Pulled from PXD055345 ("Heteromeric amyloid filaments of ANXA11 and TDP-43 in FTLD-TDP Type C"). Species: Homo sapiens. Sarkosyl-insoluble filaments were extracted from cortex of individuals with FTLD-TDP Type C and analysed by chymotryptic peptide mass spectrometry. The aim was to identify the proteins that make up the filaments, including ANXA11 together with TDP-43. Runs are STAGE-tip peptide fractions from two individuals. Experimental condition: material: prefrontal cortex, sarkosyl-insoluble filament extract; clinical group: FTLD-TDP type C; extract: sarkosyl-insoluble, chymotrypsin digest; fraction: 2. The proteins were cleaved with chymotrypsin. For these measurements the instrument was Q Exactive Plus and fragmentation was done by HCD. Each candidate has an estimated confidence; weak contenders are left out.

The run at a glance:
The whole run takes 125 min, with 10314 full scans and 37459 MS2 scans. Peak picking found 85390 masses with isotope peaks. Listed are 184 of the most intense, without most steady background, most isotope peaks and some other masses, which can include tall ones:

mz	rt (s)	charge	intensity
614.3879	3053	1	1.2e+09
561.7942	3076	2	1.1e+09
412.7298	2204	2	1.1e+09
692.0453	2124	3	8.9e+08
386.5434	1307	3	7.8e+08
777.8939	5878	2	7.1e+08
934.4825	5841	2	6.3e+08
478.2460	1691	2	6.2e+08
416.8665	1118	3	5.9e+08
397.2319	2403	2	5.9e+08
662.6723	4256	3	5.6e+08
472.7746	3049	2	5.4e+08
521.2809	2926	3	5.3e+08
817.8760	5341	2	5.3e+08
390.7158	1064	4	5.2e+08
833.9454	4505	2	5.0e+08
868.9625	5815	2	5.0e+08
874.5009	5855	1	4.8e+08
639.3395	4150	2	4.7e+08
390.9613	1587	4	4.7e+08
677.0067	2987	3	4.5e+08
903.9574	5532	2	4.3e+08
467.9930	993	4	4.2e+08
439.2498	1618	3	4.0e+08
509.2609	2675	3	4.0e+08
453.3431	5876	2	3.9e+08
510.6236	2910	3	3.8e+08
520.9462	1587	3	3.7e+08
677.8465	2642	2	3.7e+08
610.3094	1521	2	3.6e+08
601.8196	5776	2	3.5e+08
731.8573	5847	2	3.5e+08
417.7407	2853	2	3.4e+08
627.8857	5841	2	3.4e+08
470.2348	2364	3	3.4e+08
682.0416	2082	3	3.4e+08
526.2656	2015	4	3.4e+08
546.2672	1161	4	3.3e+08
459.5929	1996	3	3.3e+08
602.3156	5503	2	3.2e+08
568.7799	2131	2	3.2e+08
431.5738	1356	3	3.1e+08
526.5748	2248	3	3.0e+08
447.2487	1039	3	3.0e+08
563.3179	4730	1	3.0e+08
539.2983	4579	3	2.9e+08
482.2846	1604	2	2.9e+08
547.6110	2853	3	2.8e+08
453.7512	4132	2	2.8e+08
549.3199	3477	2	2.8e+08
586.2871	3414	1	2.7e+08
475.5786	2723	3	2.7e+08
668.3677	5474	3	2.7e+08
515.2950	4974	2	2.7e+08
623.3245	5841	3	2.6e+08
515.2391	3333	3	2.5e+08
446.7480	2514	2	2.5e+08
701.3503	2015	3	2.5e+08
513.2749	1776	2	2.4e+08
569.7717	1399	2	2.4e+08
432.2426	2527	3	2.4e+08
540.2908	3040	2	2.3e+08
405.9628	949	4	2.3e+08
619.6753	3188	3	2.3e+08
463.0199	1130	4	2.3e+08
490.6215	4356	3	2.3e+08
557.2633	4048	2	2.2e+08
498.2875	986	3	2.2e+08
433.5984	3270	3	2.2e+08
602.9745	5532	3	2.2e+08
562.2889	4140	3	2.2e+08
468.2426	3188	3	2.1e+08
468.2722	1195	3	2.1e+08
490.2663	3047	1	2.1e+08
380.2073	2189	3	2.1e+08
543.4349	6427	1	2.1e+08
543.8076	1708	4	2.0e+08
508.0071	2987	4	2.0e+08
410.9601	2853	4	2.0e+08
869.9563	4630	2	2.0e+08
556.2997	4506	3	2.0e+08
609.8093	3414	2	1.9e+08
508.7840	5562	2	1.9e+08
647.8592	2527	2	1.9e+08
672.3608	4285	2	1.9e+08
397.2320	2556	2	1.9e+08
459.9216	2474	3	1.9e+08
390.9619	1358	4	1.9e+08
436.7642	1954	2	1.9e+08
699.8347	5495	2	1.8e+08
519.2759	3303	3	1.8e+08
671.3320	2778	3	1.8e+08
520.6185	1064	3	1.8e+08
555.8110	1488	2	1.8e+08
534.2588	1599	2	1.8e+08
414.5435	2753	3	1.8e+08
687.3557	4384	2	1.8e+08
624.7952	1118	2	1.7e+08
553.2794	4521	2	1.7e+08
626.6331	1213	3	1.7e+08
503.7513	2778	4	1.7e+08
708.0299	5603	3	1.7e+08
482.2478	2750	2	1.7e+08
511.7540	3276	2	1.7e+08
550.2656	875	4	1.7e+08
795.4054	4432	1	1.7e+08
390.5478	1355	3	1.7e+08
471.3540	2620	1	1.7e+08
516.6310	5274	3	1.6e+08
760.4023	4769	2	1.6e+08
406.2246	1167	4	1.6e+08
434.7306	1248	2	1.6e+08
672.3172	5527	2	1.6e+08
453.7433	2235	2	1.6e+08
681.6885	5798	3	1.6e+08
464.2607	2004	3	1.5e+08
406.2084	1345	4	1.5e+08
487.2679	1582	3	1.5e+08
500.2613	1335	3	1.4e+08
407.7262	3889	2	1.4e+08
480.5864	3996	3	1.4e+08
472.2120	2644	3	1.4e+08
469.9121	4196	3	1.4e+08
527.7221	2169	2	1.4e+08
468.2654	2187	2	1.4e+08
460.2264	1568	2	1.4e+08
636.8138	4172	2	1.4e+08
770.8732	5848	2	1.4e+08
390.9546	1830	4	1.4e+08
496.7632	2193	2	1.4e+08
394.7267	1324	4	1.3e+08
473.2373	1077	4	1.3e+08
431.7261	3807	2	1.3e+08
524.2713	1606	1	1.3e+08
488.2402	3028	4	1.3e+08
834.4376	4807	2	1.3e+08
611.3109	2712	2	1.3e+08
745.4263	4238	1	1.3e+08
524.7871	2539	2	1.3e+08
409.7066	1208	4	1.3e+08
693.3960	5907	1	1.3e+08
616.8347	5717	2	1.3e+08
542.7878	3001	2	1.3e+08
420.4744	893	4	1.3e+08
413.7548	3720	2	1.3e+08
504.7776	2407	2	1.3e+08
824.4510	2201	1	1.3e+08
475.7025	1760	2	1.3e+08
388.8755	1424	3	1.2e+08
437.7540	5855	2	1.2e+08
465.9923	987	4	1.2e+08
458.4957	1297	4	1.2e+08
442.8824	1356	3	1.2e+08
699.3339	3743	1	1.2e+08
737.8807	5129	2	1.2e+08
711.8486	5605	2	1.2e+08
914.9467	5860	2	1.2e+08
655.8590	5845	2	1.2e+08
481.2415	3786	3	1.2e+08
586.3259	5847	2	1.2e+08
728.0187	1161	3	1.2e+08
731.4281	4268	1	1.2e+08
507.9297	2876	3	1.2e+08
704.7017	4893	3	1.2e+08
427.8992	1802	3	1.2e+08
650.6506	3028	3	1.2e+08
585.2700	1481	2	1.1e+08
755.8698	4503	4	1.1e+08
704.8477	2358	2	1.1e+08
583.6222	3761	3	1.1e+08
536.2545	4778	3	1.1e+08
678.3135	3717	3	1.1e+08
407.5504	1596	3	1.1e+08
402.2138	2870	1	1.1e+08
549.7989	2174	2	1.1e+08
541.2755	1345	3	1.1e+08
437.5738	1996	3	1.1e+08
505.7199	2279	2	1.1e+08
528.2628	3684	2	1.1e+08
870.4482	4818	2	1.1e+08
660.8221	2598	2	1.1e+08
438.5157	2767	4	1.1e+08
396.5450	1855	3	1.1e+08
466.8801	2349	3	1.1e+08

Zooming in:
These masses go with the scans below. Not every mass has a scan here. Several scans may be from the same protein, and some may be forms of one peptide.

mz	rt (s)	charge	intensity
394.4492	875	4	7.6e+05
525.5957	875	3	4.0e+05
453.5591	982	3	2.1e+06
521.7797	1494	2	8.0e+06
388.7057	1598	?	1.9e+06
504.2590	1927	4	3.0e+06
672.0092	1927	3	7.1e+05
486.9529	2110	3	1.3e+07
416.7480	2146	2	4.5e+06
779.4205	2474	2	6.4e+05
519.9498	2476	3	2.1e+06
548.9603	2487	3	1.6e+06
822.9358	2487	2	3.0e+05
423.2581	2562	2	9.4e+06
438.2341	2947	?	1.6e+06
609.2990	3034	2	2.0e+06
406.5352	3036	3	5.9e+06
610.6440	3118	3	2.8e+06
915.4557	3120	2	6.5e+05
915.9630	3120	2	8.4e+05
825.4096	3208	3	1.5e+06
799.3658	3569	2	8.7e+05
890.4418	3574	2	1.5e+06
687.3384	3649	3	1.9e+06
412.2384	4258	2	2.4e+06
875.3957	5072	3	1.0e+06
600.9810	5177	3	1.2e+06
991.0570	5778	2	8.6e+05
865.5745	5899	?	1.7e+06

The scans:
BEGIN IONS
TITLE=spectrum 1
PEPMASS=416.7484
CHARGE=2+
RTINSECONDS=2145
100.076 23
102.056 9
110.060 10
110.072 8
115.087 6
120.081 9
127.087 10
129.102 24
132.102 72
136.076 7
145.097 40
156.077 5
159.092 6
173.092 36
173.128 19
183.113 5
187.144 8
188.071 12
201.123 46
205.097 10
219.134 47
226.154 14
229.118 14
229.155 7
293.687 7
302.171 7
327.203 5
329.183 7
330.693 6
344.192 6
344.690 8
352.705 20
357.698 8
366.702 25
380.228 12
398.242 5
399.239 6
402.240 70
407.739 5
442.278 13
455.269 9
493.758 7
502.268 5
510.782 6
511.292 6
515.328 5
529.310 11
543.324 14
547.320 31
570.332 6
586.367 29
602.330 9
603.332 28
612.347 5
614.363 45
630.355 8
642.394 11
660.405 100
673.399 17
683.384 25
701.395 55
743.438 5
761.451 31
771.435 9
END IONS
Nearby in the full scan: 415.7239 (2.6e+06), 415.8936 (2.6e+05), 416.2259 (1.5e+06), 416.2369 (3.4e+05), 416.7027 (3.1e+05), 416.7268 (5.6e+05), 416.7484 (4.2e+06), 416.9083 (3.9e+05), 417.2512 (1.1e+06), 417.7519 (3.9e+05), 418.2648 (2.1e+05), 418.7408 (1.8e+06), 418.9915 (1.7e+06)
Interpretation: ATIRTASL [99%]
Source protein: Serine/threonine-protein kinase TAO2 (TAOK2, Q9UL54) (or a close relative)
Peak annotations: 132.102 y1, 219.134 y2, 547.320 y5, 660.405 y6, 761.451 y7, 173.092 b2, 442.278 b4, 543.324 b5, 614.363 b6, 701.395 b7, 201.123 y2-18, 529.310 y5-18, 642.394 y6-18, 743.438 y7-18, 683.384 b7-18, 145.097 a2, 515.328 a5, 586.367 a6, 673.399 a7, 407.739 parent-18^2+

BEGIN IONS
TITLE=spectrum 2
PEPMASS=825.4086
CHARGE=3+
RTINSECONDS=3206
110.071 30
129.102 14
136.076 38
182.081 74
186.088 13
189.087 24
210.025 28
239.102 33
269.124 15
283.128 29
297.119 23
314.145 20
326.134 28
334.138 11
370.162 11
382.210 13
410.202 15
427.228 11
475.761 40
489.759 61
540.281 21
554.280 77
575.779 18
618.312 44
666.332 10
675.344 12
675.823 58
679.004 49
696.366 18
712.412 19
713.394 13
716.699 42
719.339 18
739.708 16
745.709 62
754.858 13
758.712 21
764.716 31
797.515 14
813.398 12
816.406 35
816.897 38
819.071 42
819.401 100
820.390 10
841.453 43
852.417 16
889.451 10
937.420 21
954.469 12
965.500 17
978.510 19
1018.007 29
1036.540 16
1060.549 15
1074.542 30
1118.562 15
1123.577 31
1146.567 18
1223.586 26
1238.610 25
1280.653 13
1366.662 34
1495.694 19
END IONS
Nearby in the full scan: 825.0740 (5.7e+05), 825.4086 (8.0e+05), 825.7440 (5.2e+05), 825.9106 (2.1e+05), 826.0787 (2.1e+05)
Interpretation: VSRQIQEHEQDSALREQLSGY at M+1 [99%]
Source protein: Serine/threonine-protein kinase TAO2 (TAOK2, Q9UL54)
Peak annotations: 182.081 y1, 239.102 y2, 326.134 y3, 852.417 y7, 965.500 y8, 1036.540 y9, 1123.577 y10, 1238.610 y11, 1366.662 y12, 1495.694 y13, 712.412 b6, 841.453 b7, 978.510 b8, 489.759 b8^2+, 554.280 b9^2+, 618.312 b10^2+, 675.823 b11^2+, 719.339 b12^2+, 754.858 b13^2+, 889.451 b15^2+, 1018.007 b17^2+, 1074.542 b18^2+, 1146.567 b20^2+, 819.071 parent-18^3+, 819.401 parent-17^3+, 110.071 imm. H, 136.076 imm. Y

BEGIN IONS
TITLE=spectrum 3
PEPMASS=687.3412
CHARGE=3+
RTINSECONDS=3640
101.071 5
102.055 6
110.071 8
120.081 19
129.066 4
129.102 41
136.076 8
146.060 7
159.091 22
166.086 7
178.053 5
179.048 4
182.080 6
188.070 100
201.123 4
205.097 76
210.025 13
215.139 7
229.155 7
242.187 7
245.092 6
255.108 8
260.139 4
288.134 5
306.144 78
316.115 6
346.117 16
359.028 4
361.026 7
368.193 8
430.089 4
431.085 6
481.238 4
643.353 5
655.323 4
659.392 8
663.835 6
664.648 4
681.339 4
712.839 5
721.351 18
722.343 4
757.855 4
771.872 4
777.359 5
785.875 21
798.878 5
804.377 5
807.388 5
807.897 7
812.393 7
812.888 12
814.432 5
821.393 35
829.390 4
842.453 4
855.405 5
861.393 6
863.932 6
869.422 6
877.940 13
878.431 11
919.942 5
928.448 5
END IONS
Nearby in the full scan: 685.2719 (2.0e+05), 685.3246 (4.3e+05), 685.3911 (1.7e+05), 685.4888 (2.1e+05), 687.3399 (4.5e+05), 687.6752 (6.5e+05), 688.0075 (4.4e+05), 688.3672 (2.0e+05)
Interpretation: IKVTRDEGGNQQDEAITW [90%]
Source protein: Bifunctional arginine demethylase and lysyl-hydroxylase JMJD6 (JMJD6, Q6NYC1)
Peak annotations: 205.097 y1, 306.144 y2, 242.187 b2, 663.835 b12^2+, 721.351 b13^2+, 785.875 b14^2+, 821.393 b15^2+, 877.940 b16^2+, 928.448 b17^2+, 288.134 y2-18, 655.323 b12-17^2+, 712.839 b13-17^2+, 777.359 b14-17^2+, 812.393 b15-18^2+, 812.888 b15-17^2+, 869.422 b16-17^2+, 919.942 b17-17^2+, 681.339 parent-18^3+, 201.123 int(VT), 215.139 int(IT), 316.115 int(DEA), 101.071 imm. Q, 102.055 imm. E, 159.091 imm. W

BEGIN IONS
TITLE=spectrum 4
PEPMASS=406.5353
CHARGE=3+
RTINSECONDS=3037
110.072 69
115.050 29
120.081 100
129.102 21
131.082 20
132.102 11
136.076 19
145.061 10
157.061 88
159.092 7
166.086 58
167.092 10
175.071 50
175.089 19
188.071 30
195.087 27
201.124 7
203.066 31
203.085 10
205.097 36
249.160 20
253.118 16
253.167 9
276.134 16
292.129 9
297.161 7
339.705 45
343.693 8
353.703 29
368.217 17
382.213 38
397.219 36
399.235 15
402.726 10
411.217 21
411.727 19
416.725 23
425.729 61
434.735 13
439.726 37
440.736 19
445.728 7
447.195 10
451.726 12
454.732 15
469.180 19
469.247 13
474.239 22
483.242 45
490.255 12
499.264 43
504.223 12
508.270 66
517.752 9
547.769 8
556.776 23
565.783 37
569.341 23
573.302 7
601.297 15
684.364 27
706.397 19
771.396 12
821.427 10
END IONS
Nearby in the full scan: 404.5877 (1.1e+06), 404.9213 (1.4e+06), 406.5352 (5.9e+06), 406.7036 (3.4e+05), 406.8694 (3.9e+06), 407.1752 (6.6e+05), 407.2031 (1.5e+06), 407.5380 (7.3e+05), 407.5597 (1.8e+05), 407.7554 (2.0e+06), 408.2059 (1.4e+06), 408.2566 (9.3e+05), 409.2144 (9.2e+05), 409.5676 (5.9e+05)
Interpretation: SDLREIGHGSF [99%]
Source protein: Serine/threonine-protein kinase TAO2 (TAOK2, Q9UL54)
Peak annotations: 166.086 y1, 253.118 y2, 447.195 y4, 504.223 y5, 451.726 y8^2+, 508.270 y9^2+, 565.783 y10^2+, 203.066 b2, 601.297 b5, 771.396 b7, 454.732 b8^2+, 483.242 b9^2+, 292.129 y3-18, 499.264 y9-18^2+, 556.776 y10-18^2+, 445.728 b8-18^2+, 474.239 b9-18^2+, 517.752 b10-18^2+, 175.071 a2, 573.302 a5, 145.061 int(GS), 167.092 int(GH-28), 195.087 int(GH), 399.235 int(LRE), 110.072 imm. H, 120.081 imm. F

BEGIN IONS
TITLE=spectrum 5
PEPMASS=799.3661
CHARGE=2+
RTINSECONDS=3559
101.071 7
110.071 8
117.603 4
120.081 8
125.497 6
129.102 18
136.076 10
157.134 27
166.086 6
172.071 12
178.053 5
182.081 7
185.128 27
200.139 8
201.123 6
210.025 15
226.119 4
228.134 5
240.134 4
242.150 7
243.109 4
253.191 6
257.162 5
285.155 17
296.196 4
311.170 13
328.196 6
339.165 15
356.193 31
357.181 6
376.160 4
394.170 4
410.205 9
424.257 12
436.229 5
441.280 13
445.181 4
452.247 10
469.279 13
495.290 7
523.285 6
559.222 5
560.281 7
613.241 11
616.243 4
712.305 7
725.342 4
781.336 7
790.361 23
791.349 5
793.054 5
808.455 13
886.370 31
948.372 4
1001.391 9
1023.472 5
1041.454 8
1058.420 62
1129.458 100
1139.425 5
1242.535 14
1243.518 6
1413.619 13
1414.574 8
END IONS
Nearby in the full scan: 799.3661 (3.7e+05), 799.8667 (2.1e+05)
Interpretation: ALGNIAGDSSVC[+57.0215]RDY [99%]
Source protein: Importin subunit alpha-7 (KPNA6, O60684)
Peak annotations: 182.081 y1, 613.241 y4, 712.305 y5, 886.370 y7, 1001.391 y8, 1058.420 y9, 1129.458 y10, 1242.535 y11, 1413.619 y13, 185.128 b2, 242.150 b3, 356.193 b4, 469.279 b5, 781.336 y6-18, 339.165 b4-17, 452.247 b5-17, 523.285 b6-17, 157.134 a2, 328.196 a4, 441.280 a5, 790.361 parent-18^2+, 172.071 int(GN), 200.139 int(NI-28), 228.134 int(NI), 285.155 int(LGN), 136.076 imm. Y

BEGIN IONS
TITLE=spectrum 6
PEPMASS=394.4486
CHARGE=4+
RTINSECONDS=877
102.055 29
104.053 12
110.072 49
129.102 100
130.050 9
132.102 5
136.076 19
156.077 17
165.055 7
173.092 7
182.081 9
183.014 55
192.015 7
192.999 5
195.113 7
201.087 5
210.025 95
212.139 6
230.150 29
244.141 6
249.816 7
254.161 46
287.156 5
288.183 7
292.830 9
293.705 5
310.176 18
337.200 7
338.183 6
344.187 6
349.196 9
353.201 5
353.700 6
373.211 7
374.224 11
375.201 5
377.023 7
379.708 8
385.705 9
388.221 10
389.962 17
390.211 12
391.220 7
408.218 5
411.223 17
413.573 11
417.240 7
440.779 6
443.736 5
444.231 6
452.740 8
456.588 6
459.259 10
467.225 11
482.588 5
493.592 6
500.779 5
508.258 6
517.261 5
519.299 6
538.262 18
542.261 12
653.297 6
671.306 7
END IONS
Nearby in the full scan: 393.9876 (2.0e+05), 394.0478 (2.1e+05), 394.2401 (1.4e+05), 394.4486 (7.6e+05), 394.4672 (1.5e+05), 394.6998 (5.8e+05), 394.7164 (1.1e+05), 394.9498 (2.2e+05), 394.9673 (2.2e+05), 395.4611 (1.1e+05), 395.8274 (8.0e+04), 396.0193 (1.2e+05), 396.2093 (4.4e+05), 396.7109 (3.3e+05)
Interpretation: RPHKANAEEMTKY [99%]
Source protein: Histone deacetylase 1 (HDAC1, Q13547)
Peak annotations: 182.081 y1, 310.176 y2, 411.223 y3, 542.261 y4, 671.306 y5, 254.161 b2, 391.220 b3, 388.221 b7^2+, 452.740 b8^2+, 517.261 b9^2+, 653.297 y5-18, 373.211 b3-18, 344.187 b6-17^2+, 379.708 b7-17^2+, 443.736 b8-18^2+, 444.231 b8-17^2+, 508.258 b9-18^2+, 337.200 int(HKA), 102.055 imm. E, 104.053 imm. M, 110.072 imm. H, 136.076 imm. Y

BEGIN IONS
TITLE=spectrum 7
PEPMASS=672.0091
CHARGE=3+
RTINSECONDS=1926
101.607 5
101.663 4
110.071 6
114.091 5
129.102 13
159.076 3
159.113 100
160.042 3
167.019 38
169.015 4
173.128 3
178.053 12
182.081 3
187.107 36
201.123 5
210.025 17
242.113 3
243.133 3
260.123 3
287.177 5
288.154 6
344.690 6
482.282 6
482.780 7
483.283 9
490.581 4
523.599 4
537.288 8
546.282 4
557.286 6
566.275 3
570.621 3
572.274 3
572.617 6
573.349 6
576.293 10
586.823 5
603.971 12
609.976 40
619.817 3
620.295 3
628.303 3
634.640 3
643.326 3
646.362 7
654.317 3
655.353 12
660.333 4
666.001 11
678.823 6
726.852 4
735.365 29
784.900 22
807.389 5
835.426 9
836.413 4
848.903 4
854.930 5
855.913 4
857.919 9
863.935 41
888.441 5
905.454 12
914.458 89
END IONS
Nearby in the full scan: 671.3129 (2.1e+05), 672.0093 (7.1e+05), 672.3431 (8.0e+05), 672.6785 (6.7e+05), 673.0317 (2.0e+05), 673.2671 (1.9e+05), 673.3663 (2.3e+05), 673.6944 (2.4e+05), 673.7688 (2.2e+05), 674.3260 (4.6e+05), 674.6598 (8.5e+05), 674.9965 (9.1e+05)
Interpretation: SVTGTVC[+57.0215]HVGKAEDRERL [99%]
Source protein: Dehydrogenase/reductase SDR family member 4 (DHRS4, Q9BTZ2) (or a close relative)
Peak annotations: 573.349 y4, 287.177 y4^2+, 344.690 y5^2+, 888.441 y7, 537.288 y9^2+, 586.823 y10^2+, 655.353 y11^2+, 735.365 y12^2+, 784.900 y13^2+, 835.426 y14^2+, 863.935 y15^2+, 576.293 y15^3+, 914.458 y16^2+, 609.976 y16^3+, 187.107 b2, 288.154 b3, 114.091 y1-18, 726.852 y12-17^2+, 854.930 y15-18^2+, 905.454 y16-18^2+, 159.113 a2, 666.001 parent-18^3+, 159.076 int(TG), 173.128 int(VT-28), 201.123 int(VT), 242.113 int(TGT-18), 260.123 int(TGT), 110.071 imm. H

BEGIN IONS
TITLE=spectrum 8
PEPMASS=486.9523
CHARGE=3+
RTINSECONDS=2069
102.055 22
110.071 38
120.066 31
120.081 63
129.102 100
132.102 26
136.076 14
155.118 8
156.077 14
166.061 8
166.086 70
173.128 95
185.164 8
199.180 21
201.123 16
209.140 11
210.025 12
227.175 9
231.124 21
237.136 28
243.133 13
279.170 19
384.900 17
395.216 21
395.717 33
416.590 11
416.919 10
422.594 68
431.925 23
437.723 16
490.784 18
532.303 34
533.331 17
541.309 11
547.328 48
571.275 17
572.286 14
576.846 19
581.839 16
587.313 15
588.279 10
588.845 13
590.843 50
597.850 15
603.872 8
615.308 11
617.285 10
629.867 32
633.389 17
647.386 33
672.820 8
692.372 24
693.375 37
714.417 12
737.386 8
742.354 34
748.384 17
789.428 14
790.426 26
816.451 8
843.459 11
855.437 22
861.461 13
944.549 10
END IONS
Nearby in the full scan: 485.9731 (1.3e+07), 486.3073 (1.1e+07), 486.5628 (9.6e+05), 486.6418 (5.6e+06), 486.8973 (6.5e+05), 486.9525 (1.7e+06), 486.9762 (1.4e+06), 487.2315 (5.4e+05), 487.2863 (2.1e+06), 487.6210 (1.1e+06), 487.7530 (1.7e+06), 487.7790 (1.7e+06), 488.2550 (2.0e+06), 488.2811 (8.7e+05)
Interpretation: SLTRETKKHVLF [99%]
Source protein: Thy-1 membrane glycoprotein (THY1, P04216)
Peak annotations: 166.086 y1, 279.170 y2, 629.867 y10^2+, 201.123 b2, 587.313 b5, 816.451 b7, 944.549 b8, 541.309 b9^2+, 590.843 b10^2+, 647.386 b11^2+, 532.303 b9-18^2+, 581.839 b10-18^2+, 173.128 a2, 102.055 imm. E, 110.071 imm. H, 120.081 imm. F

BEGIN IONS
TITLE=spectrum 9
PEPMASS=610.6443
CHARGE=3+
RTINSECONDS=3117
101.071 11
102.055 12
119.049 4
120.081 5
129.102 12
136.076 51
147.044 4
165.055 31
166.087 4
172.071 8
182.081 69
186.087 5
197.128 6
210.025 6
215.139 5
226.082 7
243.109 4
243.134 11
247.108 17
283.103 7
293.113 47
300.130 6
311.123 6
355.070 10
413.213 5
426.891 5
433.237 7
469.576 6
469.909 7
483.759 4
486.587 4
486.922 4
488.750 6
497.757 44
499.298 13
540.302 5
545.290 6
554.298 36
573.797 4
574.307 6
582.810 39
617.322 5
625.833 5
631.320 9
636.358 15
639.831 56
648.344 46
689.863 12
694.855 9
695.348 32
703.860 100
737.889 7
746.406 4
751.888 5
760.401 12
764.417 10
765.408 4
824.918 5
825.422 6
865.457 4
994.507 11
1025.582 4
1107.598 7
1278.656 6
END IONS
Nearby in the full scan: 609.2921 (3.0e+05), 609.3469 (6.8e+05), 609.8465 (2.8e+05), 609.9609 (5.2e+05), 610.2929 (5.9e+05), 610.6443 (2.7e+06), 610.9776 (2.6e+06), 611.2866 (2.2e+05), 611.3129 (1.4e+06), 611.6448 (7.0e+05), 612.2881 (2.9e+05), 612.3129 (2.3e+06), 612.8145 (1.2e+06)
Interpretation: TRLQHQTELGNQLEY [98%]
Source protein: Serine/threonine-protein kinase TAO2 (TAOK2, Q9UL54)
Peak annotations: 182.081 y1, 311.123 y2, 499.298 b4, 636.358 b5, 764.417 b6, 865.457 b7, 433.237 b7^2+, 994.507 b8, 497.757 b8^2+, 1107.598 b9, 554.298 b9^2+, 582.810 b10^2+, 1278.656 b11, 639.831 b11^2+, 703.860 b12^2+, 760.401 b13^2+, 824.918 b14^2+, 293.113 y2-18, 746.406 b6-18, 488.750 b8-18^2+, 545.290 b9-18^2+, 631.320 b11-17^2+, 694.855 b12-18^2+, 695.348 b12-17^2+, 751.888 b13-17^2+, 172.071 int(GN), 215.139 int(EL-28), 243.109 int(NQ), 243.134 int(EL), 300.130 int(GNQ), 413.213 int(LGNQ), 101.071 imm. Q, 102.055 imm. E, 136.076 imm. Y, 825.422 b14^2+ 13C

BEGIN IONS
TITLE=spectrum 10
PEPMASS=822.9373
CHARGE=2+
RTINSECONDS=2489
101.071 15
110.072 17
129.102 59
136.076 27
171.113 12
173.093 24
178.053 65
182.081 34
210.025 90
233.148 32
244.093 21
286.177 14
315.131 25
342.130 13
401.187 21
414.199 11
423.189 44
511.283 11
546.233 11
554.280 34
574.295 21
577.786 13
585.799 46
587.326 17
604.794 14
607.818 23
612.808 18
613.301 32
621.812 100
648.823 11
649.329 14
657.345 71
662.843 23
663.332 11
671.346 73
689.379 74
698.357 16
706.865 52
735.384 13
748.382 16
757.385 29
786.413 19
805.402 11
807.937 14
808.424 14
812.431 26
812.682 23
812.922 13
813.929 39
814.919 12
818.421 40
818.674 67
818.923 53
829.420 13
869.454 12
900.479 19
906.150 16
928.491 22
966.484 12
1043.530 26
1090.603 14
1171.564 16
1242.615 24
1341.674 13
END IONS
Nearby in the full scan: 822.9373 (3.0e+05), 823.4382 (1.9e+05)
Interpretation: SSRKQQNVDQAVATL [99%]
Source protein: Dehydrogenase/reductase SDR family member 4 (DHRS4, Q9BTZ2) (or a close relative)
Peak annotations: 233.148 y2, 587.326 b5, 829.420 b7, 928.491 b8, 1043.530 b9, 1171.564 b10, 1242.615 b11, 621.812 b11^2+, 1341.674 b12, 671.346 b12^2+, 706.865 b13^2+, 757.385 b14^2+, 286.177 y3-18, 649.329 y12-17^2+, 698.357 b6-17, 577.786 b10-17^2+, 612.808 b11-18^2+, 613.301 b11-17^2+, 662.843 b12-17^2+, 748.382 b14-18^2+, 813.929 parent-18^2+, 315.131 int(DQA), 414.199 int(VDQA), 101.071 imm. Q

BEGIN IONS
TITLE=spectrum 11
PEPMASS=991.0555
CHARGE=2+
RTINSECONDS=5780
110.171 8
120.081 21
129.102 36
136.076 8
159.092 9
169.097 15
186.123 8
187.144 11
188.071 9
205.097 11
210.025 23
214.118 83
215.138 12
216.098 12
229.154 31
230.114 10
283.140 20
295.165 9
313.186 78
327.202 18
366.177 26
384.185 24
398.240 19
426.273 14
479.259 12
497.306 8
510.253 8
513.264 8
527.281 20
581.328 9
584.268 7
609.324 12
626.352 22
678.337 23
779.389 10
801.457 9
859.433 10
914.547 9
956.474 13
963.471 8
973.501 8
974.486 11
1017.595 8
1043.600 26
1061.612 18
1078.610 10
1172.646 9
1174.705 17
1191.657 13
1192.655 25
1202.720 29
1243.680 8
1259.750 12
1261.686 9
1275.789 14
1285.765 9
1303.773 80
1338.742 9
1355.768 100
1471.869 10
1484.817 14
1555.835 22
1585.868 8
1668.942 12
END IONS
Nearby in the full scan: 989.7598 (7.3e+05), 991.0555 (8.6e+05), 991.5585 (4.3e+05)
Interpretation: VNVLAEPPRILTPANTLY [99%]
Source protein: Neuronal cell adhesion molecule (NRCAM, Q92823)
Peak annotations: 295.165 y2, 510.253 y4, 678.337 y6, 779.389 y7, 581.328 y10^2+, 1355.768 y12, 1484.817 y13, 1555.835 y14, 1668.942 y15, 214.118 b2, 313.186 b3, 426.273 b4, 497.306 b5, 626.352 b6, 1202.720 b11, 1303.773 b12, 1471.869 b14, 1338.742 y12-17, 609.324 b6-17, 1285.765 b12-18, 186.123 a2, 169.097 int(PA), 187.144 int(LT-28), 215.138 int(LT), 216.098 int(NT), 283.140 int(PAN), 327.202 int(NVL), 384.185 int(TPAN), 398.240 int(NVLA), 136.076 imm. Y

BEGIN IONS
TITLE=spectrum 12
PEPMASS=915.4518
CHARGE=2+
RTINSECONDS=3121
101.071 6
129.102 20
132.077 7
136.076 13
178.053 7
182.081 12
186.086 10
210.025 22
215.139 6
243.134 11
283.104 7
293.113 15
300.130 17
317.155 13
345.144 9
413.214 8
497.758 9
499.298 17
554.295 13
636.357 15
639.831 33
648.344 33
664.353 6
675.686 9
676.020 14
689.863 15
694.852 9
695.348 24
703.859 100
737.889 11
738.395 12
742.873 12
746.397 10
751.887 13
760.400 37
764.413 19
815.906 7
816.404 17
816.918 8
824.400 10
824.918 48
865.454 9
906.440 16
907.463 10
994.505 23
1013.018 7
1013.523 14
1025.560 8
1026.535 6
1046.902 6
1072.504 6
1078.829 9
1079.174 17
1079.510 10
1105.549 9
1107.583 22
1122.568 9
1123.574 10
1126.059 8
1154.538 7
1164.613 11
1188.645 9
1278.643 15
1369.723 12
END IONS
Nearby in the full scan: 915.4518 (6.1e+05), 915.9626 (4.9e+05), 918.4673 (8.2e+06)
The same neutral mass as scan 9, in a different charge state and at about the same time. The peaks in common include scan 9's b9, b9^2+, b11, b11^2+, b12^2+, b13^2+, b14^2+ and y1.
Interpretation: TRLQHQTELGNQLEY [90%]
Source protein: Serine/threonine-protein kinase TAO2 (TAOK2, Q9UL54)
Peak annotations: 182.081 y1, 499.298 b4, 636.357 b5, 764.413 b6, 865.454 b7, 994.505 b8, 497.758 b8^2+, 1107.583 b9, 554.295 b9^2+, 1164.613 b10, 1278.643 b11, 639.831 b11^2+, 703.859 b12^2+, 760.400 b13^2+, 824.918 b14^2+, 293.113 y2-18, 746.397 b6-18, 694.852 b12-18^2+, 695.348 b12-17^2+, 751.887 b13-17^2+, 815.906 b14-18^2+, 816.404 b14-17^2+, 906.440 parent-18^2+, 215.139 int(EL-28), 243.134 int(EL), 300.130 int(GNQ), 413.214 int(LGNQ), 101.071 imm. Q, 136.076 imm. Y

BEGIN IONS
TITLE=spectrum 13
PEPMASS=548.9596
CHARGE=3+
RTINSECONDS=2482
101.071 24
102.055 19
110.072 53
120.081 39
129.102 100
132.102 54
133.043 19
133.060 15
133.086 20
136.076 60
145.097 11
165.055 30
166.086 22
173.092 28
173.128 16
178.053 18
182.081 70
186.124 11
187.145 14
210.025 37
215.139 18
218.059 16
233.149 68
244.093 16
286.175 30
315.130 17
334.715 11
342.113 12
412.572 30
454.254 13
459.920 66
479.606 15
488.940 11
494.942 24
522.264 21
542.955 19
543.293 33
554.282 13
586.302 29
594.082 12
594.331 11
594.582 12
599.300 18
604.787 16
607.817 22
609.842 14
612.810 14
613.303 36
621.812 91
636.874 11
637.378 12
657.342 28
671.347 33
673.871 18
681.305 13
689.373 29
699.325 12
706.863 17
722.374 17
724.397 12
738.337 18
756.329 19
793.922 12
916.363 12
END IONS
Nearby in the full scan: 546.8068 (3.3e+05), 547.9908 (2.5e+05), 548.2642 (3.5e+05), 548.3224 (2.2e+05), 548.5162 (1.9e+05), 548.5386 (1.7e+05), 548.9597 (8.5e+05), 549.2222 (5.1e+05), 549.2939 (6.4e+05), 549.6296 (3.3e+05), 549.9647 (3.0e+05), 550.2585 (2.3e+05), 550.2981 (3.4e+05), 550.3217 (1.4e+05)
Same neutral mass as scan 10, in a different charge state and at about the same time. The peaks in common include scan 10's b11^2+, b12^2+, b13^2+ and y2.
Interpretation: SSRKQQNVDQAVATL [90%]
Source protein: Dehydrogenase/reductase SDR family member 4 (DHRS4, Q9BTZ2) (or a close relative)
Peak annotations: 132.102 y1, 233.149 y2, 522.264 b9^2+, 621.812 b11^2+, 671.347 b12^2+, 706.863 b13^2+, 215.139 y2-18, 286.175 y3-18, 612.810 b11-18^2+, 613.303 b11-17^2+, 542.955 parent-18^3+, 315.130 int(DQA), 101.071 imm. Q, 543.293 parent-18^3+ 13C

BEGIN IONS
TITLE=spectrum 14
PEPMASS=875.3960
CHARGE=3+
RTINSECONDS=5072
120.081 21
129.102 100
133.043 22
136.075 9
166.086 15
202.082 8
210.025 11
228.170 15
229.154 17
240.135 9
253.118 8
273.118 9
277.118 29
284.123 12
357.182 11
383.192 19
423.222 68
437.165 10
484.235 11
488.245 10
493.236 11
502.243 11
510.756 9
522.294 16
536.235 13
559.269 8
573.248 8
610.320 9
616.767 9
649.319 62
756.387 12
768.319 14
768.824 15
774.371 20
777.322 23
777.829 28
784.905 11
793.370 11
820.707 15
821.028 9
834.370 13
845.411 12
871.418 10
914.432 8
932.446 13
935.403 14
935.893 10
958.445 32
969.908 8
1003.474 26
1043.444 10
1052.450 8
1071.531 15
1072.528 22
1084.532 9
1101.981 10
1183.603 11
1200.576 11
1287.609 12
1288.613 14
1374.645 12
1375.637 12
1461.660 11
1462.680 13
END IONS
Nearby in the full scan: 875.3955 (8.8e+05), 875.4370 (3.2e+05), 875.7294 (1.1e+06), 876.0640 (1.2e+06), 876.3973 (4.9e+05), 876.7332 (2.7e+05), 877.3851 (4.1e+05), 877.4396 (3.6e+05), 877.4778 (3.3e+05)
Interpretation: [+42.0106]-SARKSSDASAC[+57.0215]SSSEISDSFVKEF [99%]
Source protein: Isoform 6 of cAMP-dependent protein kinase catalytic subunit beta (PRKACB, P22694-6)
Peak annotations: 166.086 y1, 423.222 y3, 522.294 y4, 756.387 y6, 871.418 y7, 958.445 y8, 1071.531 y9, 1200.576 y10, 1287.609 y11, 1374.645 y12, 1461.660 y13, 357.182 b3, 774.371 b7, 845.411 b8, 932.446 b9, 1003.474 b10, 502.243 b10^2+, 777.322 b15^2+, 277.118 y2-18, 914.432 b9-18, 493.236 b10-18^2+, 573.248 b11-18^2+, 616.767 b12-18^2+, 768.319 b15-18^2+, 768.824 b15-17^2+, 969.908 b19-17^2+, 1043.444 b20-17^2+, 228.170 int(VK), 437.165 int(SDSF), 120.081 imm. F, 133.043 imm. C(cam), 777.829 b15^2+ 13C, 1288.613 y11 13C, 1375.637 y12 13C

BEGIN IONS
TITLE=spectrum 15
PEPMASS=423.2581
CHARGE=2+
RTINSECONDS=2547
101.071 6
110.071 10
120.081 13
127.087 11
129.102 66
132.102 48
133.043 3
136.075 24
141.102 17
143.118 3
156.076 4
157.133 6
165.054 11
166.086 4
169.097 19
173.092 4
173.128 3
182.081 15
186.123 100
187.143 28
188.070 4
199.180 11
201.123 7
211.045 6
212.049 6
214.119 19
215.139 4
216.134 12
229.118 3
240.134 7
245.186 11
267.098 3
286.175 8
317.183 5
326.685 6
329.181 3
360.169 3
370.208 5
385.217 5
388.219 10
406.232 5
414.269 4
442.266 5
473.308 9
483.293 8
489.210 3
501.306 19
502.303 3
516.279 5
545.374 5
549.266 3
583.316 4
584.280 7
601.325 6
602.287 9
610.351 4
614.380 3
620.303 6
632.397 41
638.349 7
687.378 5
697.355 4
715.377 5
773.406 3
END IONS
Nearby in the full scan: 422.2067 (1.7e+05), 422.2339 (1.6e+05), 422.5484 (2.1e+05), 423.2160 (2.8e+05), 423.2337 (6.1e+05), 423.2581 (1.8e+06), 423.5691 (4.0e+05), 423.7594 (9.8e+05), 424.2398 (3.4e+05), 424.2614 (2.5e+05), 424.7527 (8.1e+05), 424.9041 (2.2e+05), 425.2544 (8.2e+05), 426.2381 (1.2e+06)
Interpretation: NVSKTALL [95%]
Source protein: Dehydrogenase/reductase SDR family member 4 (DHRS4, Q9BTZ2) (or a close relative)
Peak annotations: 132.102 y1, 245.186 y2, 632.397 y6, 214.119 b2, 601.325 b6, 583.316 b6-18, 186.123 a2, 286.175 int(TAL), 317.183 int(SKT), 388.219 int(SKTA), 414.269 int(KTAL)

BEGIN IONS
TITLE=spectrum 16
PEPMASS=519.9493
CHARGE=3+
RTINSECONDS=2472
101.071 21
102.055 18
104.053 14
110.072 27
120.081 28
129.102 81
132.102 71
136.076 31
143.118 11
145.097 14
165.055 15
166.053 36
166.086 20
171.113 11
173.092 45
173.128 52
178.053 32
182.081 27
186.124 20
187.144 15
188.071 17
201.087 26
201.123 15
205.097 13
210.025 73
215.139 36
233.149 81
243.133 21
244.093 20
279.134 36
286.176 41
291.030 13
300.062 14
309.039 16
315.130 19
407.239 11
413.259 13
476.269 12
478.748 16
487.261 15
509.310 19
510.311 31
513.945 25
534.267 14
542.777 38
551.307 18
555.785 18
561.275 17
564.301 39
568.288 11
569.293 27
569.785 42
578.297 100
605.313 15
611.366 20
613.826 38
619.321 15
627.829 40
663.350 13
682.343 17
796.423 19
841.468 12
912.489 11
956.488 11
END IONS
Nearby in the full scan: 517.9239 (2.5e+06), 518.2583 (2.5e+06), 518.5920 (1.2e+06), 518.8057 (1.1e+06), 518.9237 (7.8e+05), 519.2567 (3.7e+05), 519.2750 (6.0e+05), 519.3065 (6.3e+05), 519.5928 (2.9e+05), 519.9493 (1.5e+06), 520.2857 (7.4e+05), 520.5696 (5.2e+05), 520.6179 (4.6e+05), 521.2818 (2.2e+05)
Against scan 13, the neutral mass is about 87.03 Da lighter. Recurring here: that scan's y1 and y2. Moved by the same mass, divided by the ion's charge: that scan's b9^2+ to 478.748 (b8^2+ here), b11^2+ to 578.297 (b10^2+ here), b12^2+ to 627.829 (b11^2+ here), b13^2+ to 663.350 (b12^2+ here).
Interpretation: SRKQQNVDQAVATL [99%]
Source protein: Dehydrogenase/reductase SDR family member 4 (DHRS4, Q9BTZ2) (or a close relative)
Peak annotations: 132.102 y1, 233.149 y2, 841.468 b7, 956.488 b8, 478.748 b8^2+, 542.777 b9^2+, 578.297 b10^2+, 627.829 b11^2+, 663.350 b12^2+, 215.139 y2-18, 286.176 y3-18, 534.267 b9-17^2+, 569.293 b10-18^2+, 569.785 b10-17^2+, 619.321 b11-17^2+, 513.945 parent-18^3+, 315.130 int(DQA), 413.259 int(RKQ), 101.071 imm. Q

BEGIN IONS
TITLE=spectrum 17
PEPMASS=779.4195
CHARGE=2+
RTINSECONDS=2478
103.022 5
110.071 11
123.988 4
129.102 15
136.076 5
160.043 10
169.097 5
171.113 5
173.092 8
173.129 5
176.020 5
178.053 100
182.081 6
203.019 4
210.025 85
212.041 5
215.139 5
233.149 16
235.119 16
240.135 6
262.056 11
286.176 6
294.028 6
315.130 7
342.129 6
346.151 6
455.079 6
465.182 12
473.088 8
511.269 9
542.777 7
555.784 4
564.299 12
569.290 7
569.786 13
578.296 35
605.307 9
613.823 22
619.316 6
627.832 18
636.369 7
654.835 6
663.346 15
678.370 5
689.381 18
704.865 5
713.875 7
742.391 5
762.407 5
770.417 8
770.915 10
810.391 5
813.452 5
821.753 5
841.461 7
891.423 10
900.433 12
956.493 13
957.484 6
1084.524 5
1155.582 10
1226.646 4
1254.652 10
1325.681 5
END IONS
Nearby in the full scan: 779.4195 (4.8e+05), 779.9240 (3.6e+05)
Same neutral mass as scan 16, in a different charge state and at about the same time. The peaks in common include that scan's b7, b8, b9^2+, b10^2+, b11^2+, b12^2+ and y2.
Interpretation: SRKQQNVDQAVATL [99%]
Source protein: Dehydrogenase/reductase SDR family member 4 (DHRS4, Q9BTZ2) (or a close relative)
Peak annotations: 233.149 y2, 742.391 b6, 841.461 b7, 956.493 b8, 542.777 b9^2+, 1155.582 b10, 578.296 b10^2+, 1254.652 b11, 627.832 b11^2+, 1325.681 b12, 663.346 b12^2+, 713.875 b13^2+, 215.139 y2-18, 286.176 y3-18, 569.290 b10-18^2+, 569.786 b10-17^2+, 619.316 b11-17^2+, 654.835 b12-17^2+, 704.865 b13-18^2+, 770.417 parent-18^2+, 770.915 parent-17^2+, 315.130 int(DQA)

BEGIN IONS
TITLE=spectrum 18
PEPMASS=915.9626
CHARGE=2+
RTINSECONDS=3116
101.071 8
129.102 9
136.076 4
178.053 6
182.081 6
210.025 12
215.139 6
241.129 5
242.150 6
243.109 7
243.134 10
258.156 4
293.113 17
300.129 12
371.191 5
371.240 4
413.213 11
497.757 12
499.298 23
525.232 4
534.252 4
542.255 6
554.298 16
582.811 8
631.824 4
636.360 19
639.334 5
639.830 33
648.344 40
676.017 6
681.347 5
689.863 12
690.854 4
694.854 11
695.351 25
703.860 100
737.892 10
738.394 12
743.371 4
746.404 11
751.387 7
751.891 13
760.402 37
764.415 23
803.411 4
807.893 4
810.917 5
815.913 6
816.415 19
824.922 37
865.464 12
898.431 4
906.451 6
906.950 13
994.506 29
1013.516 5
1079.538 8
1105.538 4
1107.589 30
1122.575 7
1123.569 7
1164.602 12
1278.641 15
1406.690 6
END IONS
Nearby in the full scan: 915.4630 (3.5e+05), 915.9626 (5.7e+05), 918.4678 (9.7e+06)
Interpretation: TRLQHQTELGNQLEY at M+1 [99%]
Source protein: Serine/threonine-protein kinase TAO2 (TAOK2, Q9UL54)
Peak annotations: 182.081 y1, 258.156 b2, 371.240 b3, 499.298 b4, 636.360 b5, 764.415 b6, 865.464 b7, 994.506 b8, 497.757 b8^2+, 1107.589 b9, 554.298 b9^2+, 1164.602 b10, 582.811 b10^2+, 639.830 b11^2+, 703.860 b12^2+, 760.402 b13^2+, 824.922 b14^2+, 293.113 y2-18, 534.252 y4-18, 241.129 b2-17, 746.404 b6-18, 694.854 b12-18^2+, 695.351 b12-17^2+, 751.891 b13-17^2+, 815.913 b14-18^2+, 816.415 b14-17^2+, 906.451 parent-18^2+, 906.950 parent-17^2+, 215.139 int(EL-28), 242.150 int(LQ), 243.109 int(NQ), 243.134 int(EL), 300.129 int(GNQ), 371.191 int(QLE), 413.213 int(LGNQ), 101.071 imm. Q, 136.076 imm. Y

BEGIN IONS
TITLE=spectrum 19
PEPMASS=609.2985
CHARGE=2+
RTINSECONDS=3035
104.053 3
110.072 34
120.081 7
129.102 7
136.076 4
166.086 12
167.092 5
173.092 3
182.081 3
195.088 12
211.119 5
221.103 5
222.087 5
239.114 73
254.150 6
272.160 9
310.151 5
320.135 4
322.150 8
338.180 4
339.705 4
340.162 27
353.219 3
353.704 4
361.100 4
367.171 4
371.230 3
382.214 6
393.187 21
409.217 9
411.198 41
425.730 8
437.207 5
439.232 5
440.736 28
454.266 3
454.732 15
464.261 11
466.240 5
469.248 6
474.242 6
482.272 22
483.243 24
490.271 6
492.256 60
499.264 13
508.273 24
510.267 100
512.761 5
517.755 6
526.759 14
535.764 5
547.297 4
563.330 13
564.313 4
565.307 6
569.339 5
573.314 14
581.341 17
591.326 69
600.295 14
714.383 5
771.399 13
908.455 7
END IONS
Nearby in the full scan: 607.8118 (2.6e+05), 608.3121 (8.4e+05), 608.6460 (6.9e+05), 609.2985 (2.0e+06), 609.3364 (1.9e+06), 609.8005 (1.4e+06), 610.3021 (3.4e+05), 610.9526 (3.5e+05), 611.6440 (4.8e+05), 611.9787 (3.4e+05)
Same neutral mass as scan 4, at another charge and at about the same time. Recurring here: scan 4's b7, b8^2+, b9^2+, y1 and y9^2+.
Interpretation: SDLREIGHGSF [99%]
Source protein: Serine/threonine-protein kinase TAO2 (TAOK2, Q9UL54)
Peak annotations: 166.086 y1, 508.273 y9^2+, 714.383 b6, 771.399 b7, 908.455 b8, 454.732 b8^2+, 483.243 b9^2+, 526.759 b10^2+, 499.264 y9-18^2+, 474.242 b9-18^2+, 517.755 b10-18^2+, 600.295 parent-18^2+, 110.072 imm. H, 120.081 imm. F

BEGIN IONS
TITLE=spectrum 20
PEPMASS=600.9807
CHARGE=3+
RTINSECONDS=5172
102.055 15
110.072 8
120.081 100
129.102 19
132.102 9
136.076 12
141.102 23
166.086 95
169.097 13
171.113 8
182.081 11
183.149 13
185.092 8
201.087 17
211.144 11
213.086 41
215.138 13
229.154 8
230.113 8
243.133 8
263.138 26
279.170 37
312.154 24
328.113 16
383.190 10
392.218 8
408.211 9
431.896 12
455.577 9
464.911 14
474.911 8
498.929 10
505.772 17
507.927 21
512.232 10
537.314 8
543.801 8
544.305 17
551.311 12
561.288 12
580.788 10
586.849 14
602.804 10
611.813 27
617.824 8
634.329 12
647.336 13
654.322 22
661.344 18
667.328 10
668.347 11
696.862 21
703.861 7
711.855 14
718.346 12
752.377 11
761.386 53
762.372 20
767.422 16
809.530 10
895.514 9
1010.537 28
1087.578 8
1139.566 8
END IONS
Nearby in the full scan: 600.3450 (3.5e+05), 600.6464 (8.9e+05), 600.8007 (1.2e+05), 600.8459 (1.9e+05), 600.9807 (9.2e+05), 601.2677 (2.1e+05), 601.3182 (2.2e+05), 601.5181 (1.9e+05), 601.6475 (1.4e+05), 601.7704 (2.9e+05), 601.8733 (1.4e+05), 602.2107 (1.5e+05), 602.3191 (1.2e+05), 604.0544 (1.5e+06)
Interpretation: PAGGRAGSLKDPDVAELF at M+1 [99%]
Source protein: Serine/threonine-protein kinase TAO2 (TAOK2, Q9UL54)
Peak annotations: 166.086 y1, 279.170 y2, 408.211 y3, 169.097 b2, 654.322 b8, 767.422 b9, 895.514 b10, 1010.537 b11, 505.772 b11^2+, 611.813 b13^2+, 661.344 b14^2+, 696.862 b15^2+, 761.386 b16^2+, 602.804 b13-18^2+, 752.377 b16-18^2+, 141.102 a2, 171.113 int(VA), 185.092 int(DP-28), 201.087 int(AE), 213.086 int(DP), 215.138 int(EL-28), 243.133 int(EL), 312.154 int(PDV), 328.113 int(DPD), 383.190 int(PDVA), 512.232 int(PDVAE), 102.055 imm. E, 120.081 imm. F

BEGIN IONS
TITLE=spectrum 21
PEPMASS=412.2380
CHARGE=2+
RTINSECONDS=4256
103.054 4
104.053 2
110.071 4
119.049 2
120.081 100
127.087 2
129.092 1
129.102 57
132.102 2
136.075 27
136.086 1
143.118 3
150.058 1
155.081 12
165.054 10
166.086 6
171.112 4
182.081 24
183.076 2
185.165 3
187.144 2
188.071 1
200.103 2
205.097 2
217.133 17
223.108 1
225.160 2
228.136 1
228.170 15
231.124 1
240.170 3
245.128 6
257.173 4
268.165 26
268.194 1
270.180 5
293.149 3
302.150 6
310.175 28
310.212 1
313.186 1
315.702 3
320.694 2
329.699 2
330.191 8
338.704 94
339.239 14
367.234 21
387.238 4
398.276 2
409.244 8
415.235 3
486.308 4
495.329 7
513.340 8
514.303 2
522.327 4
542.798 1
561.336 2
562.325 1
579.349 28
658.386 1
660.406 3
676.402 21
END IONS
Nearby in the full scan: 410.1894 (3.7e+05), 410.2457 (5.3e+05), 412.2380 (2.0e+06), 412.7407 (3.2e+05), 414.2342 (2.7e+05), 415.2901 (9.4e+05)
Interpretation: FPGLVKY [99%]
Source protein: Nucleoside diphosphate kinase B (NME2, P22392) (or a close relative)
Peak annotations: 182.081 y1, 310.175 y2, 409.244 y3, 522.327 y4, 579.349 y5, 676.402 y6, 338.704 y6^2+, 245.128 b2, 302.150 b3, 415.235 b4, 514.303 b5, 293.149 y2-17, 562.325 y5-17, 330.191 y6-17^2+, 313.186 b6-17^2+, 217.133 a2, 387.238 a4, 486.308 a5, 127.087 int(PG-28), 143.118 int(GL-28), 155.081 int(PG), 171.112 int(GL), 228.170 int(VK), 268.165 int(PGL), 270.180 int(GLV), 367.234 int(PGLV), 398.276 int(GLVK), 495.329 int(PGLVK), 120.081 imm. F, 136.075 imm. Y

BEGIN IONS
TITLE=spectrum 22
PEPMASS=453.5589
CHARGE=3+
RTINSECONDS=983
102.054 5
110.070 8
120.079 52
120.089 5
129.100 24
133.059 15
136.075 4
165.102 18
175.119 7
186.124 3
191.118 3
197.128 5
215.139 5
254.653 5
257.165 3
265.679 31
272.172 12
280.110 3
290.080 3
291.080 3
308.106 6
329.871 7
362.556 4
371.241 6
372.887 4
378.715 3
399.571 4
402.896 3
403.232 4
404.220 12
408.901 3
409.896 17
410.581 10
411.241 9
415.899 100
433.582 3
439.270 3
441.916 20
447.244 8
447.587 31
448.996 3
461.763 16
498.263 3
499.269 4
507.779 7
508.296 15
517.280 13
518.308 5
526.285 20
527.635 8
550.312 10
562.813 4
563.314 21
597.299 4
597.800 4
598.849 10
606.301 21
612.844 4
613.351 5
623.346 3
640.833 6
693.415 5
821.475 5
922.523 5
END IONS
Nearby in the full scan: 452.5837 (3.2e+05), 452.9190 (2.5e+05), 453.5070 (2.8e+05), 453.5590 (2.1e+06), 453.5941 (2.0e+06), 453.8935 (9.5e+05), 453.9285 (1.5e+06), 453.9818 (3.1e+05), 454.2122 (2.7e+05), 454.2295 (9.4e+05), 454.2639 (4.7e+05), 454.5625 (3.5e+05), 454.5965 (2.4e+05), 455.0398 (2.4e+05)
Interpretation: none found

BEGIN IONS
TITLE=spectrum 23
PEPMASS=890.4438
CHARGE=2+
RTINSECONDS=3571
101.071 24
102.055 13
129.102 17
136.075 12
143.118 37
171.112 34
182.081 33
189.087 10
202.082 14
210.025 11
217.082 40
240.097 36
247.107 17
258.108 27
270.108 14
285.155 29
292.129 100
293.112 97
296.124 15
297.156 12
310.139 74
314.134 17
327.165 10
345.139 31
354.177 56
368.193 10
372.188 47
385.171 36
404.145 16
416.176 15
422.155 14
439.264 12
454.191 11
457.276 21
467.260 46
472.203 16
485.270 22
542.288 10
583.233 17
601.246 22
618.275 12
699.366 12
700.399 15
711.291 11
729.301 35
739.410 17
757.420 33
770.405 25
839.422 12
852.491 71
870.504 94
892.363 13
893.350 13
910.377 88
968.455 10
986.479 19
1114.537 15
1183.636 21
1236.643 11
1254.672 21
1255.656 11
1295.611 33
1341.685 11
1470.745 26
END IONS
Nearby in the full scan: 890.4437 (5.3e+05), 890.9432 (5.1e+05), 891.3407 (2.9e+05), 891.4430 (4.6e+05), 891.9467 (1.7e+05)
Interpretation: AVNSIGKSLPSEASEQY [99%]
Source protein: Neuronal cell adhesion molecule (NRCAM, Q92823)
Peak annotations: 182.081 y1, 310.139 y2, 910.377 y8, 1295.611 y12, 171.112 b2, 285.155 b3, 372.188 b4, 485.270 b5, 542.288 b6, 757.420 b8, 870.504 b9, 1183.636 b12, 1254.672 b13, 1470.745 b15, 292.129 y2-18, 293.112 y2-17, 422.155 y3-17, 892.363 y8-18, 893.350 y8-17, 354.177 b4-18, 467.260 b5-18, 739.410 b8-18, 852.491 b9-18, 143.118 a2, 457.276 a5, 189.087 int(SE-28), 202.082 int(NS), 217.082 int(SE), 240.097 int(EQ-18), 258.108 int(EQ), 296.124 int(PSE-18), 314.134 int(PSE), 345.139 int(SEQ), 385.171 int(PSEA), 416.176 int(ASEQ), 472.203 int(PSEAS), 601.246 int(PSEASE), 101.071 imm. Q, 102.055 imm. E, 136.075 imm. Y

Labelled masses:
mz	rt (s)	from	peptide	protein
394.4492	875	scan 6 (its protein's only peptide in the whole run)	RPHKANAEEMTKY	HDAC1 (rests on one peptide)
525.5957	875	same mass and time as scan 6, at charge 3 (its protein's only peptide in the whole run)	RPHKANAEEMTKY	HDAC1 (rests on one peptide)
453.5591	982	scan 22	unknown	-
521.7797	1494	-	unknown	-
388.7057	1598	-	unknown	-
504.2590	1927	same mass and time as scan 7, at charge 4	SVTGTVC[+57.0215]HVGKAEDRERL	DHRS4 (or a close relative)
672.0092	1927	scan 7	SVTGTVC[+57.0215]HVGKAEDRERL	DHRS4 (or a close relative)
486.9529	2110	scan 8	SLTRETKKHVLF	THY1
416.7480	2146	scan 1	ATIRTASL	TAOK2 (or a close relative)
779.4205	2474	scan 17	SRKQQNVDQAVATL	DHRS4 (or a close relative)
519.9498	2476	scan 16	SRKQQNVDQAVATL	DHRS4 (or a close relative)
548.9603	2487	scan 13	SSRKQQNVDQAVATL	DHRS4 (or a close relative)
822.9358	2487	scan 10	SSRKQQNVDQAVATL	DHRS4 (or a close relative)
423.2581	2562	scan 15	NVSKTALL	DHRS4 (or a close relative)
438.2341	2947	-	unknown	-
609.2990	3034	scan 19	SDLREIGHGSF	TAOK2
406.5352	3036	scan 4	SDLREIGHGSF	TAOK2
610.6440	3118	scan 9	TRLQHQTELGNQLEY	TAOK2
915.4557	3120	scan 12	TRLQHQTELGNQLEY	TAOK2
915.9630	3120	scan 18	TRLQHQTELGNQLEY at M+1	TAOK2
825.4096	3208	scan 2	VSRQIQEHEQDSALREQLSGY at M+1	TAOK2
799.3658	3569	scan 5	ALGNIAGDSSVC[+57.0215]RDY	KPNA6
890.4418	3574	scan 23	AVNSIGKSLPSEASEQY	NRCAM
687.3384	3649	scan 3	IKVTRDEGGNQQDEAITW	JMJD6
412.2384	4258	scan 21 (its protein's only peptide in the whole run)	FPGLVKY	NME2 (or a close relative) (rests on one peptide)
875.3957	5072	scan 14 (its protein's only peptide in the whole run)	[+42.0106]-SARKSSDASAC[+57.0215]SSSEISDSFVKEF	PRKACB (rests on one peptide)
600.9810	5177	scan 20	PAGGRAGSLKDPDVAELF at M+1	TAOK2
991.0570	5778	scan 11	VNVLAEPPRILTPANTLY	NRCAM
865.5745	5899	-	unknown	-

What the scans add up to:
- Scans 1, 2, 4, 9, 12, 18, 19 and 20: 5 peptides of Serine/threonine-protein kinase TAO2 (TAOK2, Q9UL54). These scans cover residues 2-19, 29-39, 467-495 and 706-720 of its 1235 residues. 1 of the peptides could also come from a close relative.
- Scans 7, 10, 13, 15, 16 and 17: 4 peptides of Dehydrogenase/reductase SDR family member 4 (DHRS4, Q9BTZ2). These scans cover residues 62-76, 82-99 and 183-190 of its 278 residues. Each could also come from a close relative.
- Scans 11 and 23: 2 peptides of Neuronal cell adhesion molecule (NRCAM, Q92823). These scans cover residues 447-464 and 723-739 of its 1304 residues.